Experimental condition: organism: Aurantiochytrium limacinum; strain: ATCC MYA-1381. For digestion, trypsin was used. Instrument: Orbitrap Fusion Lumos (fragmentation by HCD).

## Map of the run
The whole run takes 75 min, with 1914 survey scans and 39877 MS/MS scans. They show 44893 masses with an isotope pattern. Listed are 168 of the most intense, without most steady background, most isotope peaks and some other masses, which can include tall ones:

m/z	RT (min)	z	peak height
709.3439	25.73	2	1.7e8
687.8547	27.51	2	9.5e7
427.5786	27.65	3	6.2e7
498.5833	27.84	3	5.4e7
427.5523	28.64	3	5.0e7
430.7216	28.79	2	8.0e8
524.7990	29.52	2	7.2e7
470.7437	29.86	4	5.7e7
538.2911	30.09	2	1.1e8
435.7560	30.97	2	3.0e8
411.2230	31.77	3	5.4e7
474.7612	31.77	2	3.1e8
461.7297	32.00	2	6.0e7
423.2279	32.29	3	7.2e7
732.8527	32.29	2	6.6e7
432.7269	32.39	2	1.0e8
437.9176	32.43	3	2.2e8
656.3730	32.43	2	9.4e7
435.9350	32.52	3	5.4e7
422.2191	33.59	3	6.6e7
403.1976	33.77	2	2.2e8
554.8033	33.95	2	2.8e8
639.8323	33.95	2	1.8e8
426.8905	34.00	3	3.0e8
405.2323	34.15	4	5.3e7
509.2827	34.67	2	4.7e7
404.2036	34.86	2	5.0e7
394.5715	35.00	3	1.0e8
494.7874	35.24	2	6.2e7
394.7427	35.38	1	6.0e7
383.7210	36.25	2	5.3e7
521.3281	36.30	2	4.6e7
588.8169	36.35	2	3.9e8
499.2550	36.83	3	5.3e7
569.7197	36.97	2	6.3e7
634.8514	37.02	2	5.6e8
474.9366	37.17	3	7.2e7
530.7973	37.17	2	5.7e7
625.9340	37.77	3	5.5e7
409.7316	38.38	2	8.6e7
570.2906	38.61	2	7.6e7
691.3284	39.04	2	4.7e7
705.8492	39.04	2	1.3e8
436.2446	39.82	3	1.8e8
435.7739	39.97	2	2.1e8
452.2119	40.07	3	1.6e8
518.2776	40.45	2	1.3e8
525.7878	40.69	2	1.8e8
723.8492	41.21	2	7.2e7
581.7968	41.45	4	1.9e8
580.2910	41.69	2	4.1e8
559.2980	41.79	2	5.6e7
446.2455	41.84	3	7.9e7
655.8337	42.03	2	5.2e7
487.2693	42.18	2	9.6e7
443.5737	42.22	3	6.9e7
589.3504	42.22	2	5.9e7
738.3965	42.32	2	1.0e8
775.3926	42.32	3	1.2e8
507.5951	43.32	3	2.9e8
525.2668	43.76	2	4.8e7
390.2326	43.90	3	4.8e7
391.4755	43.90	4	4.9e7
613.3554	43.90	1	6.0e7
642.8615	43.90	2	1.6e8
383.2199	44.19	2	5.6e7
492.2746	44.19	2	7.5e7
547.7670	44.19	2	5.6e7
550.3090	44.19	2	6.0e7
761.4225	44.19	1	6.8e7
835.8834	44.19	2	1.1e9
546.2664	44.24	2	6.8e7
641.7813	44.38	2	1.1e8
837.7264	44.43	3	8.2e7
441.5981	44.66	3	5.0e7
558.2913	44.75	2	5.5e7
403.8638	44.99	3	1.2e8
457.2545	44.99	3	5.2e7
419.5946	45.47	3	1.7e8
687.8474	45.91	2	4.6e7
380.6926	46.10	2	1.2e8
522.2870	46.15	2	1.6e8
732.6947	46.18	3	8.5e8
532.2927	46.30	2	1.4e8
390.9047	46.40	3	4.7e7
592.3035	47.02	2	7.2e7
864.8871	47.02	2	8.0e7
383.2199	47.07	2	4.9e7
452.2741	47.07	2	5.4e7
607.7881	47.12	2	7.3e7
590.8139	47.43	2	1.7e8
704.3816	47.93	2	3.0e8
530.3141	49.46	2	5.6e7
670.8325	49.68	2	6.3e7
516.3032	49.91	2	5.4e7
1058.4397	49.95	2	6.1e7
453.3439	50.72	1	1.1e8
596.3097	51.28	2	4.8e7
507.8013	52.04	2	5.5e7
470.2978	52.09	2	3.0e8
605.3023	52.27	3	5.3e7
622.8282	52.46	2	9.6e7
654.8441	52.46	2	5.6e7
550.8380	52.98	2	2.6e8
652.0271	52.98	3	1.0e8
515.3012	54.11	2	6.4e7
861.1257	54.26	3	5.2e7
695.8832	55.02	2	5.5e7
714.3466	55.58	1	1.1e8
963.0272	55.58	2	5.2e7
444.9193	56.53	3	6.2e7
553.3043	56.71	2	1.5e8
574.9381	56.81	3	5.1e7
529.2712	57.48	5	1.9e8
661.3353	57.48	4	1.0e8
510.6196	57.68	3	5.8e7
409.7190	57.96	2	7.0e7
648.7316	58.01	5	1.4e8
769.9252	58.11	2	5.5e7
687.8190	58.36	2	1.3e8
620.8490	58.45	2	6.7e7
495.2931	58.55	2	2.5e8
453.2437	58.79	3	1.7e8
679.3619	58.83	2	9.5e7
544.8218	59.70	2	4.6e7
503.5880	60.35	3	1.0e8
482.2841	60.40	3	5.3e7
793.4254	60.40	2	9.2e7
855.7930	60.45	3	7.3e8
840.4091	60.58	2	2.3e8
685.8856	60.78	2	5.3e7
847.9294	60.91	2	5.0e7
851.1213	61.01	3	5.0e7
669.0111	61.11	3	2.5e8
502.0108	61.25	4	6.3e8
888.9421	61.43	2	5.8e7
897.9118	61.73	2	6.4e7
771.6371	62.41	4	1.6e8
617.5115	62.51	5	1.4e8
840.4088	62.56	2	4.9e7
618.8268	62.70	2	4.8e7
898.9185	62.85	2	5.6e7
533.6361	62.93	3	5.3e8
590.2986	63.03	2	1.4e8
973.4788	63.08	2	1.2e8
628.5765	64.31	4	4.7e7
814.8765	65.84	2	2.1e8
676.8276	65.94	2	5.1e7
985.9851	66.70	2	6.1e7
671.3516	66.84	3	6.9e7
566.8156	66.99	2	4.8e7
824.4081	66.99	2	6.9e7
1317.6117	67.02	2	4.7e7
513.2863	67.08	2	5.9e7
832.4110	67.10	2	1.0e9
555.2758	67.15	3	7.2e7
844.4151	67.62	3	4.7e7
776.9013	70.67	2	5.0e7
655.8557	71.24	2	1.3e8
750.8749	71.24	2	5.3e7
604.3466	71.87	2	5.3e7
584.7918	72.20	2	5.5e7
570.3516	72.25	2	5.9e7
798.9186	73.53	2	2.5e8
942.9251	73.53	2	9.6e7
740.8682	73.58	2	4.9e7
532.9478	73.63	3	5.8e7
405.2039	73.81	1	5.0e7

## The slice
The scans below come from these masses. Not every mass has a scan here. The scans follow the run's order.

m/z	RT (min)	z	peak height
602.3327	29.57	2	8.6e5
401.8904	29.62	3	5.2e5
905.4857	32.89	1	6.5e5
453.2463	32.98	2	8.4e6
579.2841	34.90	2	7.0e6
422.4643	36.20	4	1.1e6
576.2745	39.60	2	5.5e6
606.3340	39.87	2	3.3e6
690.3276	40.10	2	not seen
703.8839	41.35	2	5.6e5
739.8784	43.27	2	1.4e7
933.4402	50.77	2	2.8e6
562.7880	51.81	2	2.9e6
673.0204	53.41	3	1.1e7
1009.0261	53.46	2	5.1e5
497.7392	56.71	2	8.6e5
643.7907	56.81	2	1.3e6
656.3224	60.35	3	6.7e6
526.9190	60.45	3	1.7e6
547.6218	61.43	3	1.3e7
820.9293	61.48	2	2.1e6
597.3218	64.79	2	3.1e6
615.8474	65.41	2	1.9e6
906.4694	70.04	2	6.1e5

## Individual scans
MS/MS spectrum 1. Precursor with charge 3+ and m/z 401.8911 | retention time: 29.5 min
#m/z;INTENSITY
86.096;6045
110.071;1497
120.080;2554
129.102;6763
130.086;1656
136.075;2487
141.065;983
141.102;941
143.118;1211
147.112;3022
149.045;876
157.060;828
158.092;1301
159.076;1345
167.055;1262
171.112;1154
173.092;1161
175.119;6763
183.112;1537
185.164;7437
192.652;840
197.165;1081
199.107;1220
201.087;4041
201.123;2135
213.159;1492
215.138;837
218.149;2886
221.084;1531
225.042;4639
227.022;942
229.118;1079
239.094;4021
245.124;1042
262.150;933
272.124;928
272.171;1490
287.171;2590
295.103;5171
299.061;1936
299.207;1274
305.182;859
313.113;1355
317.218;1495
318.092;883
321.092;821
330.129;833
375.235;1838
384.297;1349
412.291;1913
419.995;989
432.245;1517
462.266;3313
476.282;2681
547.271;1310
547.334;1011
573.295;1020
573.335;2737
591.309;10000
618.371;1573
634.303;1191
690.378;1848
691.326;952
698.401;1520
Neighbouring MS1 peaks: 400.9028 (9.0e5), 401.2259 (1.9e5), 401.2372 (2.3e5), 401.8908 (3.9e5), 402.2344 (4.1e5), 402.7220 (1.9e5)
Hits:
- KLGITGSDDVAK (high, 99%)
Peak assignments: 86.10 (immonium L/I), 129.10 (y1-H2O), 130.09 (y1-NH3), 141.10 (b3-H2O 2+), 147.11 (y1), 201.12 (y2-NH3), 218.15 (y2), 299.21 (b3), 317.22 (y3), 384.30 (a4), 412.29 (b4), 432.25 (y4), 547.27 (y5), 634.30 (y6), 691.33 (y7)

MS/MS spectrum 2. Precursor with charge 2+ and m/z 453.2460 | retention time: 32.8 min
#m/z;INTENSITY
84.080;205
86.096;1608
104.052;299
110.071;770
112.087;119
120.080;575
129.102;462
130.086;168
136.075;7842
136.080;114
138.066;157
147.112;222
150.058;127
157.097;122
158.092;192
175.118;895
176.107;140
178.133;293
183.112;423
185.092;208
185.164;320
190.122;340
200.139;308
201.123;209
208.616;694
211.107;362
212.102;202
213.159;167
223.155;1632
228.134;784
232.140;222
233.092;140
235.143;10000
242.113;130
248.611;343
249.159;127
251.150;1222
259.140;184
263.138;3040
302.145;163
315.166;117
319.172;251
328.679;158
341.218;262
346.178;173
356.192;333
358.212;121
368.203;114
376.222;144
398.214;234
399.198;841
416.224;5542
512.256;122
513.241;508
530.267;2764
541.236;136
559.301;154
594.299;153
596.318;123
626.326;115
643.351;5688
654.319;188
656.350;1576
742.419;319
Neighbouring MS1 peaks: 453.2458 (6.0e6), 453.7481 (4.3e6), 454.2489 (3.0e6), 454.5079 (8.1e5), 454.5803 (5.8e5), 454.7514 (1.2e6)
Hits:
- YVLNPSGR (high, 99%)
Peak assignments: 86.10 (immonium L/I), 112.09 (immonium R-NH3), 136.08 (immonium Y), 157.10 (int PS-CO), 158.09 (y1-NH3), 175.12 (y1), 185.09 (int PS), 185.16 (int VL-CO), 200.14 (int LN-CO), 208.62 (y4 2+), 212.10 (int NP), 213.16 (int VL), 228.13 (int LN), 232.14 (y2), 235.14 (a2), 242.11 (int PSG), 263.14 (b2), 302.15 (y3-NH3), 319.17 (y3), 358.21 (b3-H2O), 376.22 (b3), 398.21 (y4-H2O), 399.20 (y4-NH3), 416.22 (y4), 512.26 (y5-H2O), 513.24 (y5-NH3), 530.27 (y5), 626.33 (y6-NH3), 643.35 (y6), 742.42 (y7)

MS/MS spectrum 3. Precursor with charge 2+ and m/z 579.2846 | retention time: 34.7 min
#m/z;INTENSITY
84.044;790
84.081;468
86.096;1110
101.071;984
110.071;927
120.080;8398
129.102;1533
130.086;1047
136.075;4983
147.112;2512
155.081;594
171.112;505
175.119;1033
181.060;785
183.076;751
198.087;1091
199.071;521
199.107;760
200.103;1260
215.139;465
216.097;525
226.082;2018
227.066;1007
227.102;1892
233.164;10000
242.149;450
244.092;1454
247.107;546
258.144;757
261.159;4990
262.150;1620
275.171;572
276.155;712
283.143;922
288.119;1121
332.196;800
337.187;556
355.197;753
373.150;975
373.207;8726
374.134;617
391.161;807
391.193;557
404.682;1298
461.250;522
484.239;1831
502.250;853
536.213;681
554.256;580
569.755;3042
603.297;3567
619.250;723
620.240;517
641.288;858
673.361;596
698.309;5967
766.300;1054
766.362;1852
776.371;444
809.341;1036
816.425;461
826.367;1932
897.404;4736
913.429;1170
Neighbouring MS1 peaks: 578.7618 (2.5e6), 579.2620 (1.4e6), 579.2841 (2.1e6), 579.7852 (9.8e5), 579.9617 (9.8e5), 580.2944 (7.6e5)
Hits:
- FLAQGSYESR (high, 99%)
Peak assignments: 84.04 (immonium E-H2O), 86.10 (immonium L/I), 101.07 (immonium Q), 120.08 (immonium F), 136.08 (immonium Y), 175.12 (y1), 200.10 (int AQ), 233.16 (a2), 261.16 (b2), 262.15 (y2), 332.20 (b3), 391.19 (y3), 404.68 (y7-H2O 2+), 554.26 (y4), 641.29 (y5), 698.31 (y6), 809.34 (y7-NH3), 826.37 (y7), 897.40 (y8)

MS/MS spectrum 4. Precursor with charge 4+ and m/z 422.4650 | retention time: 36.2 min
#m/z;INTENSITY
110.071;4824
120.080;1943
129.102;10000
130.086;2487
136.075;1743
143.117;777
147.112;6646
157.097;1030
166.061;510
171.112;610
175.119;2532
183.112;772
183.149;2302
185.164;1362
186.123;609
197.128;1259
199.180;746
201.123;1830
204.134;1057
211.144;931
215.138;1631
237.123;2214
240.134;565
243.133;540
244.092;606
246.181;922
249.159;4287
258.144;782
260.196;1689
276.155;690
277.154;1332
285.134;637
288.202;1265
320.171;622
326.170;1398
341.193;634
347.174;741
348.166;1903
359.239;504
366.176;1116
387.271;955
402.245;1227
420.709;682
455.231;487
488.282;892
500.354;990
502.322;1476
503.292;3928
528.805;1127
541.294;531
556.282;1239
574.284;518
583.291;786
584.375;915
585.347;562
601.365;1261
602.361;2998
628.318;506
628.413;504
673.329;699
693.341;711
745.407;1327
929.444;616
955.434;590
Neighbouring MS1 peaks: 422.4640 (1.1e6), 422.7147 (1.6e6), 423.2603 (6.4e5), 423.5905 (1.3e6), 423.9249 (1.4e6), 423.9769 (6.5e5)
Hits:
- GVEVHPLDFHTNHGK (high, 99%)
Peak assignments: 110.07 (immonium H), 120.08 (immonium F), 129.10 (a2), 130.09 (y1-NH3), 147.11 (y1), 157.10 (b2), 186.12 (y2-H2O), 204.13 (y2), 258.14 (a3), 326.17 (int PLD), 341.19 (y3), 347.17 (y6 2+), 348.17 (int EVH-H2O), 366.18 (int EVH), 420.71 (y7 2+), 455.23 (y4), 556.28 (y5), 574.28 (y10-H2O 2+), 583.29 (y10 2+), 693.34 (y6), 955.43 (y8)

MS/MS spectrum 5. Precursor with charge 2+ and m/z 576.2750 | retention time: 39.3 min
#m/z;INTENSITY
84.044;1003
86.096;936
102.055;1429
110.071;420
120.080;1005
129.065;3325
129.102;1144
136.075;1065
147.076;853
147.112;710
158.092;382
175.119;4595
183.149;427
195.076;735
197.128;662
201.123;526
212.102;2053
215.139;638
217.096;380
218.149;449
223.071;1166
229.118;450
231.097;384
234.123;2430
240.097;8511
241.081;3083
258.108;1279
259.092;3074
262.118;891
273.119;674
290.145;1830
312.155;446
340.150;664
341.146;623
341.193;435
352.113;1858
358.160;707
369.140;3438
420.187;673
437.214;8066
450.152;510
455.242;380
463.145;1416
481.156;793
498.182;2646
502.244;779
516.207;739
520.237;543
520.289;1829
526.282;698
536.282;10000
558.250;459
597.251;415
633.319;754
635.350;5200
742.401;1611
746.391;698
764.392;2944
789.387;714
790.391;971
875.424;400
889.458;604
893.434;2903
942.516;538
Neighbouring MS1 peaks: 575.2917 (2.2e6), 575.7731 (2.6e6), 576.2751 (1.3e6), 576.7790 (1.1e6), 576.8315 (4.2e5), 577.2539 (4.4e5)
Hits:
- EQEEVVFDR isolated at M+1 (high, 99%)
Peak assignments: 84.04 (immonium E-H2O), 102.06 (a1), 120.08 (immonium F), 158.09 (y1-NH3), 175.12 (y1), 201.12 (int EV-CO), 229.12 (int EV), 231.10 (int EE-CO), 240.10 (b2-H2O), 241.08 (b2-NH3), 258.11 (b2), 259.09 (int EE), 273.12 (y2-NH3), 290.15 (y2), 340.15 (int EEV-H2O), 358.16 (int EEV), 369.14 (b3-H2O), 420.19 (y3-NH3), 437.21 (y3), 498.18 (b4-H2O), 502.24 (y8-H2O 2+), 536.28 (y4), 597.25 (b5-H2O), 635.35 (y5), 764.39 (y6), 875.42 (y7-H2O), 893.43 (y7)

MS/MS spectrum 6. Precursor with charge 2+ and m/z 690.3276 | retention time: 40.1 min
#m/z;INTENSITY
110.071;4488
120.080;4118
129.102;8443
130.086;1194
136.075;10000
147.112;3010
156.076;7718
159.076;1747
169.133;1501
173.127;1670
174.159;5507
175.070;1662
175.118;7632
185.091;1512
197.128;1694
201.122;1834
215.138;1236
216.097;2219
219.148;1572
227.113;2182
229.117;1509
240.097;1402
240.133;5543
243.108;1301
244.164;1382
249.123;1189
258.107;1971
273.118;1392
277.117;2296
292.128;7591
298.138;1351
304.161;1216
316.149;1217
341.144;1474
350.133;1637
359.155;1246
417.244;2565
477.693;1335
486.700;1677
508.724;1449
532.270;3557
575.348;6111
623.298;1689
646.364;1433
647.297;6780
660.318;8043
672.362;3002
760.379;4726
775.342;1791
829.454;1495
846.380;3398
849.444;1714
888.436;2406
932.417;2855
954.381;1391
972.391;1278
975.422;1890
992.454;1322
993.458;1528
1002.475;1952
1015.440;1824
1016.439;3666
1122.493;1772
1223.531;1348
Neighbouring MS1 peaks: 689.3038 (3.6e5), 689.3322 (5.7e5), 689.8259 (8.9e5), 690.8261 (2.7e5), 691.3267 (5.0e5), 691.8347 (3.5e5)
Hits:
- SSTTNQLDDLER isolated at M+1 (high, 99%)
Peak assignments: 175.07 (b2), 175.12 (y1), 258.11 (b3-H2O), 304.16 (y2), 359.16 (b4-H2O), 417.24 (y3), 532.27 (y4), 647.30 (y5), 760.38 (y6), 888.44 (y7), 1002.48 (y8)

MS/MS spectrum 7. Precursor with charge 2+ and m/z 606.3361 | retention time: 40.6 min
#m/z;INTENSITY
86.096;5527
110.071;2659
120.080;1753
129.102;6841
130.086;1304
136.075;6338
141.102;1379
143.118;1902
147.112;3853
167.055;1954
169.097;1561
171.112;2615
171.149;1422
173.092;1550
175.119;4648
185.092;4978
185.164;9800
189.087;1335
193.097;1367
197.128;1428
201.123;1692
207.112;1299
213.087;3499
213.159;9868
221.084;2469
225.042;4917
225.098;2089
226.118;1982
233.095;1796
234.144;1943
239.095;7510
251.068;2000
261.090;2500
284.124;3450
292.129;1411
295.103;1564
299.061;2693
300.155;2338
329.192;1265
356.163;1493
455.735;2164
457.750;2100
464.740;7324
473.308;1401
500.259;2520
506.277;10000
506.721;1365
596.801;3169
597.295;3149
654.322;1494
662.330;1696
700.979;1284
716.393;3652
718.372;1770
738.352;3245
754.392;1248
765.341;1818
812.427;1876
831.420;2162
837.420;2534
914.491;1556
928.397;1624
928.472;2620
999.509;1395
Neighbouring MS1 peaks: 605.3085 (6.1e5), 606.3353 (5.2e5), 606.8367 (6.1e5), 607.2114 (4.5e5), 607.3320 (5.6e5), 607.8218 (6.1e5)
Hits:
- IVAPDTGNPLSK (high, 99%)
Peak assignments: 86.10 (immonium L/I), 129.10 (y1-H2O), 130.09 (y1-NH3), 147.11 (y1), 185.16 (a2), 213.16 (b2), 234.14 (y2), 284.12 (int APD), 455.74 (y9-H2O 2+), 464.74 (y9 2+), 500.26 (y10 2+), 716.39 (y7), 831.42 (y8), 928.47 (y9), 999.51 (y10)

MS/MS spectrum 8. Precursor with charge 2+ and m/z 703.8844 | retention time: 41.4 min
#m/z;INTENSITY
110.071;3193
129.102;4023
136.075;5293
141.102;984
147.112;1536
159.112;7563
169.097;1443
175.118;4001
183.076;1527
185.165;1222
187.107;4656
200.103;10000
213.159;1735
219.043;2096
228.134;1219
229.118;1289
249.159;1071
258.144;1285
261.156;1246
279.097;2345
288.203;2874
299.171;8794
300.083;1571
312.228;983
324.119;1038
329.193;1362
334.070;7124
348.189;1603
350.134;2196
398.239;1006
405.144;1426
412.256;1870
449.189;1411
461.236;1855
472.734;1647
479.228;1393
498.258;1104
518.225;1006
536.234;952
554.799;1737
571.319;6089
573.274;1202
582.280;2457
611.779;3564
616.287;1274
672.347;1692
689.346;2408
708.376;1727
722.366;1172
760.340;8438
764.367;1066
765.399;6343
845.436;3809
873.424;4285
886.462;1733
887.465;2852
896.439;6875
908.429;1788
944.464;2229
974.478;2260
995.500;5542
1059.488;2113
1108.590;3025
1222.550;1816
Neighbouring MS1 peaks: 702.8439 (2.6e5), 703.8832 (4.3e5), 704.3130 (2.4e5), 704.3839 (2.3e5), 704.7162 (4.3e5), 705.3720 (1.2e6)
Hits:
- AQVIVMGHPGEIR (high, 99%)
Peak assignments: 110.07 (immonium H), 175.12 (y1), 183.08 (b2-NH3), 200.10 (b2), 288.20 (y2), 299.17 (b3), 312.23 (int VIV), 412.26 (b4), 498.26 (y9 2+), 554.80 (y10 2+), 571.32 (y5), 708.38 (y6), 765.40 (y7), 896.44 (y8), 995.50 (y9), 1108.59 (y10)

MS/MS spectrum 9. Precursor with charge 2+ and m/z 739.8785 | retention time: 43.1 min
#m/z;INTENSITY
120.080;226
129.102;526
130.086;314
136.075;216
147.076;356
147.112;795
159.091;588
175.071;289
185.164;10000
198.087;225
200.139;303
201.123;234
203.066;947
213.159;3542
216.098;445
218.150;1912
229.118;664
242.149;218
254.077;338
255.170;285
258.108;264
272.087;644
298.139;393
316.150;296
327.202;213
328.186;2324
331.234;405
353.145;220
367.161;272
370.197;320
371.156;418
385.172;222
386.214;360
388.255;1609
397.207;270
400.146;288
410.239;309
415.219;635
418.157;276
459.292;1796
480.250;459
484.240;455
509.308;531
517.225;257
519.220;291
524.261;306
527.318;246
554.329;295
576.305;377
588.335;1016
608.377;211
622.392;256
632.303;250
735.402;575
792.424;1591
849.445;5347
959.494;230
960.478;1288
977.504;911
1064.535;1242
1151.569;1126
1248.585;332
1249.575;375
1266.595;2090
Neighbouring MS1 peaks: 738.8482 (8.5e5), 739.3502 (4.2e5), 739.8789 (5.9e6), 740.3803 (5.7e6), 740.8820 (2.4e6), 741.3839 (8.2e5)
Hits:
- VIDSSQGGFEAGIAK (high, 99%)
Peak assignments: 120.08 (immonium F), 129.10 (y1-H2O), 130.09 (y1-NH3), 147.08 (int SS-CO), 147.11 (y1), 175.07 (int SS), 185.16 (a2), 198.09 (int SQ-H2O), 200.14 (y2-H2O), 201.12 (y2-NH3), 203.07 (int DS), 213.16 (b2), 216.10 (int SQ), 218.15 (y2), 229.12 (int ID), 242.15 (int AGI), 258.11 (int EAG), 298.14 (int IDS-H2O), 316.15 (int IDS), 328.19 (b3), 331.23 (y3), 388.26 (y4), 397.21 (b4-H2O), 415.22 (b4), 418.16 (int DSSQ), 459.29 (y5), 480.25 (y10-H2O 2+), 484.24 (b5-H2O), 524.26 (y11-NH3 2+), 588.34 (y6), 735.40 (y7), 792.42 (y8), 849.45 (y9), 959.49 (y10-H2O), 960.48 (y10-NH3), 977.50 (y10), 1064.54 (y11), 1151.57 (y12), 1248.59 (y13-H2O), 1249.58 (y13-NH3), 1266.60 (y13)

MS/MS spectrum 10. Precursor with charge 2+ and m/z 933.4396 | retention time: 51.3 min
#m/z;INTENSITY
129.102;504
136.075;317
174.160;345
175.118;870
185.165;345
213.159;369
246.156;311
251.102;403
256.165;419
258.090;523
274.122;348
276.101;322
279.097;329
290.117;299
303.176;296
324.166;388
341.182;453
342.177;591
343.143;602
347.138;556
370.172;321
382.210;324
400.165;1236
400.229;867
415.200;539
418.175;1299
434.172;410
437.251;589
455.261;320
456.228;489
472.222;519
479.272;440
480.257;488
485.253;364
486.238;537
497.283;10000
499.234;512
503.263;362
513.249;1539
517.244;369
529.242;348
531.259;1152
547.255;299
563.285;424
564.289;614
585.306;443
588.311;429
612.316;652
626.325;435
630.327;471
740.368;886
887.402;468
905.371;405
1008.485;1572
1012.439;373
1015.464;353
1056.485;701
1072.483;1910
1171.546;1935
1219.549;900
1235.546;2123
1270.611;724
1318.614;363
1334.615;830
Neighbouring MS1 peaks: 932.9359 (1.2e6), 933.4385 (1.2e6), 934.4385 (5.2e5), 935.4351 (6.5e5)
Hits:
- GSMAALVYGQM[+15.9949]NEPPGAR isolated at M+1 (high, 99%)
Peak assignments: 136.08 (immonium Y), 175.12 (y1), 185.17 (int LV-CO), 213.16 (int LV), 246.16 (y2), 256.17 (int AAL), 258.09 (b3-H2O), 274.12 (int MAA), 276.10 (b3), 290.12 (int SMA), 303.18 (y3), 347.14 (b4), 400.17 (b5-H2O), 400.23 (y4), 418.18 (b5), 480.26 (y5-NH3), 497.28 (y5), 499.23 (y9-H2O 2+), 503.26 (a6), 513.25 (b6-H2O), 531.26 (b6), 612.32 (b7-H2O), 626.33 (y6), 630.33 (b7), 740.37 (y7), 887.40 (y8), 1008.49 (y10-CH4SO), 1015.46 (y9), 1072.48 (y10), 1171.55 (y11-CH4SO), 1235.55 (y11), 1270.61 (y12-CH4SO), 1334.62 (y12)

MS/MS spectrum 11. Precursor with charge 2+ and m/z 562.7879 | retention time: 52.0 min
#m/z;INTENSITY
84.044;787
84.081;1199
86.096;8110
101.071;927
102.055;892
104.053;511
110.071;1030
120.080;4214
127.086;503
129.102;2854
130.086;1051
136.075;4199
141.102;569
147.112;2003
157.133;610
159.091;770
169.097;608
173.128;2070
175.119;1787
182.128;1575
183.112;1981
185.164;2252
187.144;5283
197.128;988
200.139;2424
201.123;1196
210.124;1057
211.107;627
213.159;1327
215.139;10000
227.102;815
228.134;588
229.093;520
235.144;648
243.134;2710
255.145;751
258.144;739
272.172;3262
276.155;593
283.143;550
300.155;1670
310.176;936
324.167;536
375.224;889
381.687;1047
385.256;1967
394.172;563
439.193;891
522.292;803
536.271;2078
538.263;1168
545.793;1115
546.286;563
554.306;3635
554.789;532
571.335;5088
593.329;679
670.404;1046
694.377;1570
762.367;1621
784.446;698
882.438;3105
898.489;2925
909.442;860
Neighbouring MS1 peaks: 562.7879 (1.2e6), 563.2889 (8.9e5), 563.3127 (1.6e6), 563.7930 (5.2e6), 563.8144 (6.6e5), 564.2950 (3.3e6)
Hits:
- LEGMTAFVEK (high, 99%)
Peak assignments: 84.04 (immonium E-H2O), 84.08 (immonium K-NH3), 86.10 (immonium L/I), 102.06 (immonium E), 104.05 (immonium M), 120.08 (immonium F), 129.10 (y1-H2O), 130.09 (y1-NH3), 147.11 (y1), 215.14 (a2), 243.13 (b2), 258.14 (y2-H2O), 276.16 (y2), 300.16 (b3), 375.22 (y3), 522.29 (y4), 593.33 (y5), 694.38 (y6), 882.44 (y8)

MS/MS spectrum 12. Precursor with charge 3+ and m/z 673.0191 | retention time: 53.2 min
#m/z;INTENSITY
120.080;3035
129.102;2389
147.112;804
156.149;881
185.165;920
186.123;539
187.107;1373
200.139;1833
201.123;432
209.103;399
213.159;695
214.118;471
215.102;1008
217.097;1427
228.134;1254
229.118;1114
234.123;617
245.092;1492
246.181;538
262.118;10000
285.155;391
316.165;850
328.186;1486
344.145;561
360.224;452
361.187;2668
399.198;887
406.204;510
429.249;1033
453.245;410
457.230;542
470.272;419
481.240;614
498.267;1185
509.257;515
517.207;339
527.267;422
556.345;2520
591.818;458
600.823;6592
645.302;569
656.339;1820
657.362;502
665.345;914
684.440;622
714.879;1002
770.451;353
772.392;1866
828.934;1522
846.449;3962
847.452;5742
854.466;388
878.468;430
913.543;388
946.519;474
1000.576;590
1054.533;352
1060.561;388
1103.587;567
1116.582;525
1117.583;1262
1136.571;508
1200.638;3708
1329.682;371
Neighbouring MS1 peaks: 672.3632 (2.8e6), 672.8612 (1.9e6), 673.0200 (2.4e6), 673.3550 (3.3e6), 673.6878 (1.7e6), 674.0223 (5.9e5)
Hits: no reliable match

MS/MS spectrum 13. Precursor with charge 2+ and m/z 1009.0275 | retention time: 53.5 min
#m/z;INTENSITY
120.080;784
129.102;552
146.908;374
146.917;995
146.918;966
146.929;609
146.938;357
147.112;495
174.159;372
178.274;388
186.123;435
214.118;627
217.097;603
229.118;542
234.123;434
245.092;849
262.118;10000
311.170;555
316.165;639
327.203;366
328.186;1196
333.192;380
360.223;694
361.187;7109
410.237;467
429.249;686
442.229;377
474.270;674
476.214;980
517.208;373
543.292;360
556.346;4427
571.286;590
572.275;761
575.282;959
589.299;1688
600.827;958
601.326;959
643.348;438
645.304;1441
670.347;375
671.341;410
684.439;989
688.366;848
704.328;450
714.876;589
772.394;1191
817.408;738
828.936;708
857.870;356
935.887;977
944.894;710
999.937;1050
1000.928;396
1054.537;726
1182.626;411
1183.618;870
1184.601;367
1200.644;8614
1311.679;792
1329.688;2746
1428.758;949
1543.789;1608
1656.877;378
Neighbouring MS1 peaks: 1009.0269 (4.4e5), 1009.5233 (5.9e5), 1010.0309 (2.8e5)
Hits: none found

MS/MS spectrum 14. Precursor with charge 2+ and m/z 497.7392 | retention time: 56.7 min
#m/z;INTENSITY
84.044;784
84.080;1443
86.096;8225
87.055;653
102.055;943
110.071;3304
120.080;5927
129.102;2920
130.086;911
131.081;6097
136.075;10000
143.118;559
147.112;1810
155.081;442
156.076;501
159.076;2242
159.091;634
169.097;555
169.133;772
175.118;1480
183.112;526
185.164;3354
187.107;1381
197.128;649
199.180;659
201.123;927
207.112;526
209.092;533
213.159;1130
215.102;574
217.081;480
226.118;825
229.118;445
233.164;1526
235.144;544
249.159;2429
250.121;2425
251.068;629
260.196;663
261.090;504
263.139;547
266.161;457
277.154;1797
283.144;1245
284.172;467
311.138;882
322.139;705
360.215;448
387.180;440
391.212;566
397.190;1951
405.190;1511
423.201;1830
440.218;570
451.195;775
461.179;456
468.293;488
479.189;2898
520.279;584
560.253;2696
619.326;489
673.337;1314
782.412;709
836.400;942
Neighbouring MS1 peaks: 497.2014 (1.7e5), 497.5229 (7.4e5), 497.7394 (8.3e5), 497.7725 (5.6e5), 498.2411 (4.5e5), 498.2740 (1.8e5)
Hits:
- SAYLYFCK (high, 99%)
Peak assignments: 84.08 (immonium K-NH3), 86.10 (immonium L/I), 120.08 (immonium F), 129.10 (y1-H2O), 130.09 (y1-NH3), 131.08 (a2), 136.08 (immonium Y), 147.11 (y1), 159.08 (b2), 249.16 (int YL-CO), 250.12 (y2), 277.15 (int YL), 283.14 (int YF-CO), 311.14 (int YF), 322.14 (b3), 397.19 (y3), 440.22 (int YLY), 560.25 (y4), 673.34 (y5), 836.40 (y6)

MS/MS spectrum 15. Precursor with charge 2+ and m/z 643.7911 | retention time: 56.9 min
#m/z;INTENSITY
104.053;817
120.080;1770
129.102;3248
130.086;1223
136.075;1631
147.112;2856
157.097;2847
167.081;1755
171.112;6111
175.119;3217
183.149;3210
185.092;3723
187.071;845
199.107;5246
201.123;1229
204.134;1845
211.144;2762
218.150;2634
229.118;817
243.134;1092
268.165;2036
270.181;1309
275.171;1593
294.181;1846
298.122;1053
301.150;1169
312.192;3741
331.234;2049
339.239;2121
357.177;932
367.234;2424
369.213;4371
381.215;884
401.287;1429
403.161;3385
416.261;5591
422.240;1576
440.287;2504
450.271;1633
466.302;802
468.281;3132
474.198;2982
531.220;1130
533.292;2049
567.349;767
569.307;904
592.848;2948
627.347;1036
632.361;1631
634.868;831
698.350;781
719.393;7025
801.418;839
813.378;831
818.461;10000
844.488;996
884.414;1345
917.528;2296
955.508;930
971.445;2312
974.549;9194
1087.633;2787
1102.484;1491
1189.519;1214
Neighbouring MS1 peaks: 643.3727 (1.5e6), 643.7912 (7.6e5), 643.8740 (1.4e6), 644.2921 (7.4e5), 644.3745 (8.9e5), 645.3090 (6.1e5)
Hits:
- P[+15.9949]AMSADEFFAGK (fairly high, 85%)
- PAM[+15.9949]SADEFFAGK (very low, 15%)
The site of the modification is ambiguous.
Peak assignments (best match): 104.05 (immonium M), 120.08 (immonium F), 129.10 (y1-H2O), 130.09 (y1-NH3), 147.11 (y1), 157.10 (a2), 167.08 (b2-H2O), 185.09 (b2), 204.13 (y2), 275.17 (y3), 298.12 (b3-H2O), 403.16 (b4), 422.24 (y4), 474.20 (b5), 569.31 (y5), 698.35 (y6), 813.38 (y7), 884.41 (y8), 971.45 (y9), 1102.48 (y10)

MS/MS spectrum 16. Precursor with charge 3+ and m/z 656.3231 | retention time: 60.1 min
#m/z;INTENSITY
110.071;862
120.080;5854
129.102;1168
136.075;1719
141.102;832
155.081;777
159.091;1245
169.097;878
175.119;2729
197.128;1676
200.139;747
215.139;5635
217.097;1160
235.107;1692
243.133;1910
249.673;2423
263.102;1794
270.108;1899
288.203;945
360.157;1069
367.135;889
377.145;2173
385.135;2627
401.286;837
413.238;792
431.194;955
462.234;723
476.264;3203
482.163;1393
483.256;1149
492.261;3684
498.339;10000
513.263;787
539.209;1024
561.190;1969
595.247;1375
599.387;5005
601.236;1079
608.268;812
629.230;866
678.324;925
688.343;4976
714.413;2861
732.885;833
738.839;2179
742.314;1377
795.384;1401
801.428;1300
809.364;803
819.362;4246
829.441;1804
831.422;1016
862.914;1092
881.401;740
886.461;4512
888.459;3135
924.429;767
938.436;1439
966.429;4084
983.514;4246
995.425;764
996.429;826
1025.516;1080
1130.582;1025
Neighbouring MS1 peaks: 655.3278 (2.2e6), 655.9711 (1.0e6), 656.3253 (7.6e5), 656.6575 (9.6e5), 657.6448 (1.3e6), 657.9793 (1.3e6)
Hits:
- ELLDNHDFPGDDTPIVR[+14.0157] (low, 45%)
- another sequence or form (low, 55%)
Peak assignments: 110.07 (immonium H), 120.08 (immonium F), 155.08 (int PG), 215.14 (a2), 235.11 (int DF-CO), 243.13 (b2), 249.67 (y4 2+), 263.10 (int DF), 270.11 (int PGD), 288.20 (y2), 360.16 (int DFP), 367.14 (int DNH), 385.14 (int PGDD), 401.29 (y3), 482.16 (int DNHD), 483.26 (y9-H2O 2+), 492.26 (y9 2+), 498.34 (y4), 599.39 (y5), 714.41 (y6), 819.36 (b7-H2O), 829.44 (y7), 862.91 (y15 2+), 881.40 (b16-NH3 2+), 886.46 (y8), 966.43 (b8-H2O), 983.51 (y9), 1130.58 (y10)

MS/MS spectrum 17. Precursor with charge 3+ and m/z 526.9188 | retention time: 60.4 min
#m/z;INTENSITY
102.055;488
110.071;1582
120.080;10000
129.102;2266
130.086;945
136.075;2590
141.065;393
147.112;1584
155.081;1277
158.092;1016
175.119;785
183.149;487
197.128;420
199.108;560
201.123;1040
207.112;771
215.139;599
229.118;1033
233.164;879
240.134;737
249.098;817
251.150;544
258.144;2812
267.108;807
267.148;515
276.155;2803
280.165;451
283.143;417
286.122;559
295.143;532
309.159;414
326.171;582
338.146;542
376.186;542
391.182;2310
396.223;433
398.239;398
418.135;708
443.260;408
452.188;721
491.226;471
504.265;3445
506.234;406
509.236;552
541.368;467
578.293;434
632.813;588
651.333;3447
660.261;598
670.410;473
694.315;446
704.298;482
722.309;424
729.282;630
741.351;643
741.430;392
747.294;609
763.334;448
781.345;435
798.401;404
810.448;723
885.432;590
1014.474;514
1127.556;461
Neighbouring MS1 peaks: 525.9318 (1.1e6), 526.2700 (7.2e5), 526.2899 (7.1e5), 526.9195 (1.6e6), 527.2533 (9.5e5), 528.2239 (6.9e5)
Hits:
- NAEHIESFFLDEK (high, 99%)
Peak assignments: 102.06 (immonium E), 110.07 (immonium H), 120.08 (immonium F), 129.10 (y1-H2O), 130.09 (y1-NH3), 147.11 (y1), 158.09 (a2), 201.12 (int LD-CO), 229.12 (int LD), 249.10 (int EH-H2O), 251.15 (int HI), 258.14 (y2-H2O), 267.11 (int EH), 267.15 (int FF-CO), 276.16 (y2), 295.14 (int FF), 326.17 (y5 2+), 338.15 (int AEH), 376.19 (int FLD), 391.18 (y3), 452.19 (b4), 504.27 (y4), 509.24 (int EHIE), 632.81 (y10 2+), 651.33 (y5), 694.32 (b6), 763.33 (b7-H2O), 781.35 (b7), 798.40 (y6), 885.43 (y7), 1014.47 (y8), 1127.56 (y9)

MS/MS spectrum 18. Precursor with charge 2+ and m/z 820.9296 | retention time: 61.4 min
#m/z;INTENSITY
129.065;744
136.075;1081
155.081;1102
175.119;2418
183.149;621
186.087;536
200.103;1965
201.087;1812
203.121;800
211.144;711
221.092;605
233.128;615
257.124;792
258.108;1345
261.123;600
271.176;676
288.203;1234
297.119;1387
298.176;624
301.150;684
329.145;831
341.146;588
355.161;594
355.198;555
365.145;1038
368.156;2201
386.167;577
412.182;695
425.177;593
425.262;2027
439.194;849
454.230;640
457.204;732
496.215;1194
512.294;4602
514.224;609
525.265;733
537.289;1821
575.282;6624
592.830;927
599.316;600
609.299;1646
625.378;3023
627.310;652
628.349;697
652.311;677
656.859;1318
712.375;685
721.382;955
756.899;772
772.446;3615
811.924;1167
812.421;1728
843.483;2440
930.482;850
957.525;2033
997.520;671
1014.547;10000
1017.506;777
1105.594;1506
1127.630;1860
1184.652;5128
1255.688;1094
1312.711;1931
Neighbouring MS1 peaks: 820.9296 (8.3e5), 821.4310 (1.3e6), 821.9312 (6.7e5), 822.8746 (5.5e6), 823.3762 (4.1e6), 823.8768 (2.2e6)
Hits:
- GAAEGAGLGNAFLSHIR (high, 99%)
Peak assignments: 129.07 (b2), 175.12 (y1), 186.09 (int NA), 200.10 (b3), 201.09 (int AE), 258.11 (int AEG), 271.18 (y2-NH3), 288.20 (y2), 301.15 (a4), 329.15 (b4), 368.16 (b5-H2O), 386.17 (b5), 425.26 (y3), 439.19 (b6-H2O), 457.20 (b6), 496.22 (b7-H2O), 512.29 (y4), 514.22 (b7), 592.83 (y11 2+), 599.32 (a8), 609.30 (b8-H2O), 625.38 (y5), 627.31 (b8), 628.35 (y12 2+), 656.86 (y13 2+), 712.38 (y14-H2O 2+), 721.38 (y14 2+), 756.90 (y15 2+), 772.45 (y6), 811.92 (precursor-H2O 2+), 812.42 (precursor-NH3 2+), 843.48 (y7), 957.53 (y8), 997.52 (y9-NH3), 1014.55 (y9), 1127.63 (y10), 1184.65 (y11), 1255.69 (y12), 1312.71 (y13)

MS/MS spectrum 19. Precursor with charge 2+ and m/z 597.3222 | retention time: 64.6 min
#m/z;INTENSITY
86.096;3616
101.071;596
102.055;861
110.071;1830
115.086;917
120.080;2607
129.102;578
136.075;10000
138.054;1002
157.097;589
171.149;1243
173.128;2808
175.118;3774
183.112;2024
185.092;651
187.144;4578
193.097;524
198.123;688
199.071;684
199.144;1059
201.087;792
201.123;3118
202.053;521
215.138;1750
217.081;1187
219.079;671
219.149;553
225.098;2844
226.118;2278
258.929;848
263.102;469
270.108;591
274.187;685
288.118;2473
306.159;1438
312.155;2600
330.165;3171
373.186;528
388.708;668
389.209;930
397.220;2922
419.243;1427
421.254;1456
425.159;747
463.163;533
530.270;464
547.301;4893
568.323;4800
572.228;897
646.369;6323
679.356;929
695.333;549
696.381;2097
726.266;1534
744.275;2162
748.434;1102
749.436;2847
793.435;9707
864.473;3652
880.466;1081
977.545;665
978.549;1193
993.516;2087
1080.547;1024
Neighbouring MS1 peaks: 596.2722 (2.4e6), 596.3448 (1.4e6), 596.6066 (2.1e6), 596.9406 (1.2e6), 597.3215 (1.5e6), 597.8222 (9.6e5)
Hits: no confident match

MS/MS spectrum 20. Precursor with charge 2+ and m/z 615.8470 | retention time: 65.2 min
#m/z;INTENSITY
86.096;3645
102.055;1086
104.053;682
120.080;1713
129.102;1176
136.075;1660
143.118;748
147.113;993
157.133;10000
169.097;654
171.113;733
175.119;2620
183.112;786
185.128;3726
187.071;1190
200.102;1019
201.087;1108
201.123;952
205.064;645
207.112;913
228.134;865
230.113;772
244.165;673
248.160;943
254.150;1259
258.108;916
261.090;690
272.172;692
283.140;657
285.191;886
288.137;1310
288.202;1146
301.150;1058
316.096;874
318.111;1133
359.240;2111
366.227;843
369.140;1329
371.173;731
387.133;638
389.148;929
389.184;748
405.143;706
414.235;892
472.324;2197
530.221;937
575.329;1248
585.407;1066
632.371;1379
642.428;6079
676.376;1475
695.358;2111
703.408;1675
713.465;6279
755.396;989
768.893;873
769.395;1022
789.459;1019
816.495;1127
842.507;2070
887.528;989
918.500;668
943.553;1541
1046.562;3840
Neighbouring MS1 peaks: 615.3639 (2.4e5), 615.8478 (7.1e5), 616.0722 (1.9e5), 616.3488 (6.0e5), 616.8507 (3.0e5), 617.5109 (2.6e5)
Hits:
- AICTEAGLLALR (high, 99%)
Peak assignments: 86.10 (immonium L/I), 102.06 (immonium E), 143.12 (int GL-CO), 157.13 (a2), 171.11 (int GL), 175.12 (y1), 185.13 (b2), 201.09 (int EA), 205.06 (int CT), 258.11 (int EAG), 288.14 (b3), 288.20 (y2), 359.24 (y3), 371.17 (b4-H2O), 389.18 (b4), 405.14 (int CTEA), 472.32 (y4), 585.41 (y5), 642.43 (y6), 713.47 (y7), 842.51 (y8), 943.55 (y9), 1046.56 (y10)

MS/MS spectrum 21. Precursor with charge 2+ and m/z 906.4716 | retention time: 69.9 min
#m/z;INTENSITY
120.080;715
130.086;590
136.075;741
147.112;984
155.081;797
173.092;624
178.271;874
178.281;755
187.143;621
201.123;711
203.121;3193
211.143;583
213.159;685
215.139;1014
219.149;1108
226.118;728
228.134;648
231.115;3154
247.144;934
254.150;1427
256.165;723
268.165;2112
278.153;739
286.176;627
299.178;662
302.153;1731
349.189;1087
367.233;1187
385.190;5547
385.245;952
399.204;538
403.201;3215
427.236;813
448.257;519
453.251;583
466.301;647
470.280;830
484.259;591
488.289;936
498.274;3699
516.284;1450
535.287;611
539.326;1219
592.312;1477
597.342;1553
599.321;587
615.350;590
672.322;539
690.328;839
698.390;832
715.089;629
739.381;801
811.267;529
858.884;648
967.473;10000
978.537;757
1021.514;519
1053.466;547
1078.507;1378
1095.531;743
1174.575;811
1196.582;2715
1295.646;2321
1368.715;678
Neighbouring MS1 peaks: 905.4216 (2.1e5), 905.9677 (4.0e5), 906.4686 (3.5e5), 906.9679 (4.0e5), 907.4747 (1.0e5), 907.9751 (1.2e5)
Hits:
- MVATIVTQPMFGSVAMK isolated at M+1 (high, 99%)
Peak assignments: 120.08 (immonium F), 130.09 (y1-NH3), 147.11 (y1), 155.08 (int AT-H2O), 173.09 (int AT), 187.14 (int TI-CO), 201.12 (int VT), 203.12 (a2), 213.16 (int IV), 215.14 (int TI), 226.12 (int QP), 231.12 (b2), 268.17 (int ATI-H2O), 278.15 (y2), 286.18 (int ATI), 302.15 (b3), 349.19 (y3), 385.19 (b4-H2O), 385.25 (int VATI), 403.20 (b4), 448.26 (y4), 488.29 (a5), 498.27 (b5-H2O), 516.28 (b5), 535.29 (y5), 592.31 (y6), 597.34 (b6-H2O), 615.35 (b6), 698.39 (b7-H2O), 739.38 (y7), 967.47 (y9), 1078.51 (y10-NH3), 1095.53 (y10), 1196.58 (y11), 1295.65 (y12)

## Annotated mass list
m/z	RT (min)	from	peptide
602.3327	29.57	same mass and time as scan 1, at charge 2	KLGITGSDDVAK
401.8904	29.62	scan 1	KLGITGSDDVAK
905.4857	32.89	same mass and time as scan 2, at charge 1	YVLNPSGR
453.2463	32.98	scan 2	YVLNPSGR
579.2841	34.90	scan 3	FLAQGSYESR
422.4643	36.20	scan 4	GVEVHPLDFHTNHGK
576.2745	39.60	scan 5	EQEEVVFDR isolated at M+1
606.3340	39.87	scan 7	IVAPDTGNPLSK
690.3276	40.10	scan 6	SSTTNQLDDLER isolated at M+1
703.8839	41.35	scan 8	AQVIVMGHPGEIR
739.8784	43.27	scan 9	VIDSSQGGFEAGIAK
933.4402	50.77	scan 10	GSMAALVYGQM[+15.9949]NEPPGAR isolated at M+1
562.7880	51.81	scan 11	LEGMTAFVEK
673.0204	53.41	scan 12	unknown
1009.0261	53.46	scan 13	unknown
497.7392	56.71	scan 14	SAYLYFCK
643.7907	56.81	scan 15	P[+15.9949]AMSADEFFAGK (site uncertain)
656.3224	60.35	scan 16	ELLDNHDFPGDDTPIVR[+14.0157] (only a guess)
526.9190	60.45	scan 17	NAEHIESFFLDEK
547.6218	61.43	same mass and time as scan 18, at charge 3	GAAEGAGLGNAFLSHIR
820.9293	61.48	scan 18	GAAEGAGLGNAFLSHIR
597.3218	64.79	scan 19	unknown
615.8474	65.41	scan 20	AICTEAGLLALR
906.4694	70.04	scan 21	MVATIVTQPMFGSVAMK isolated at M+1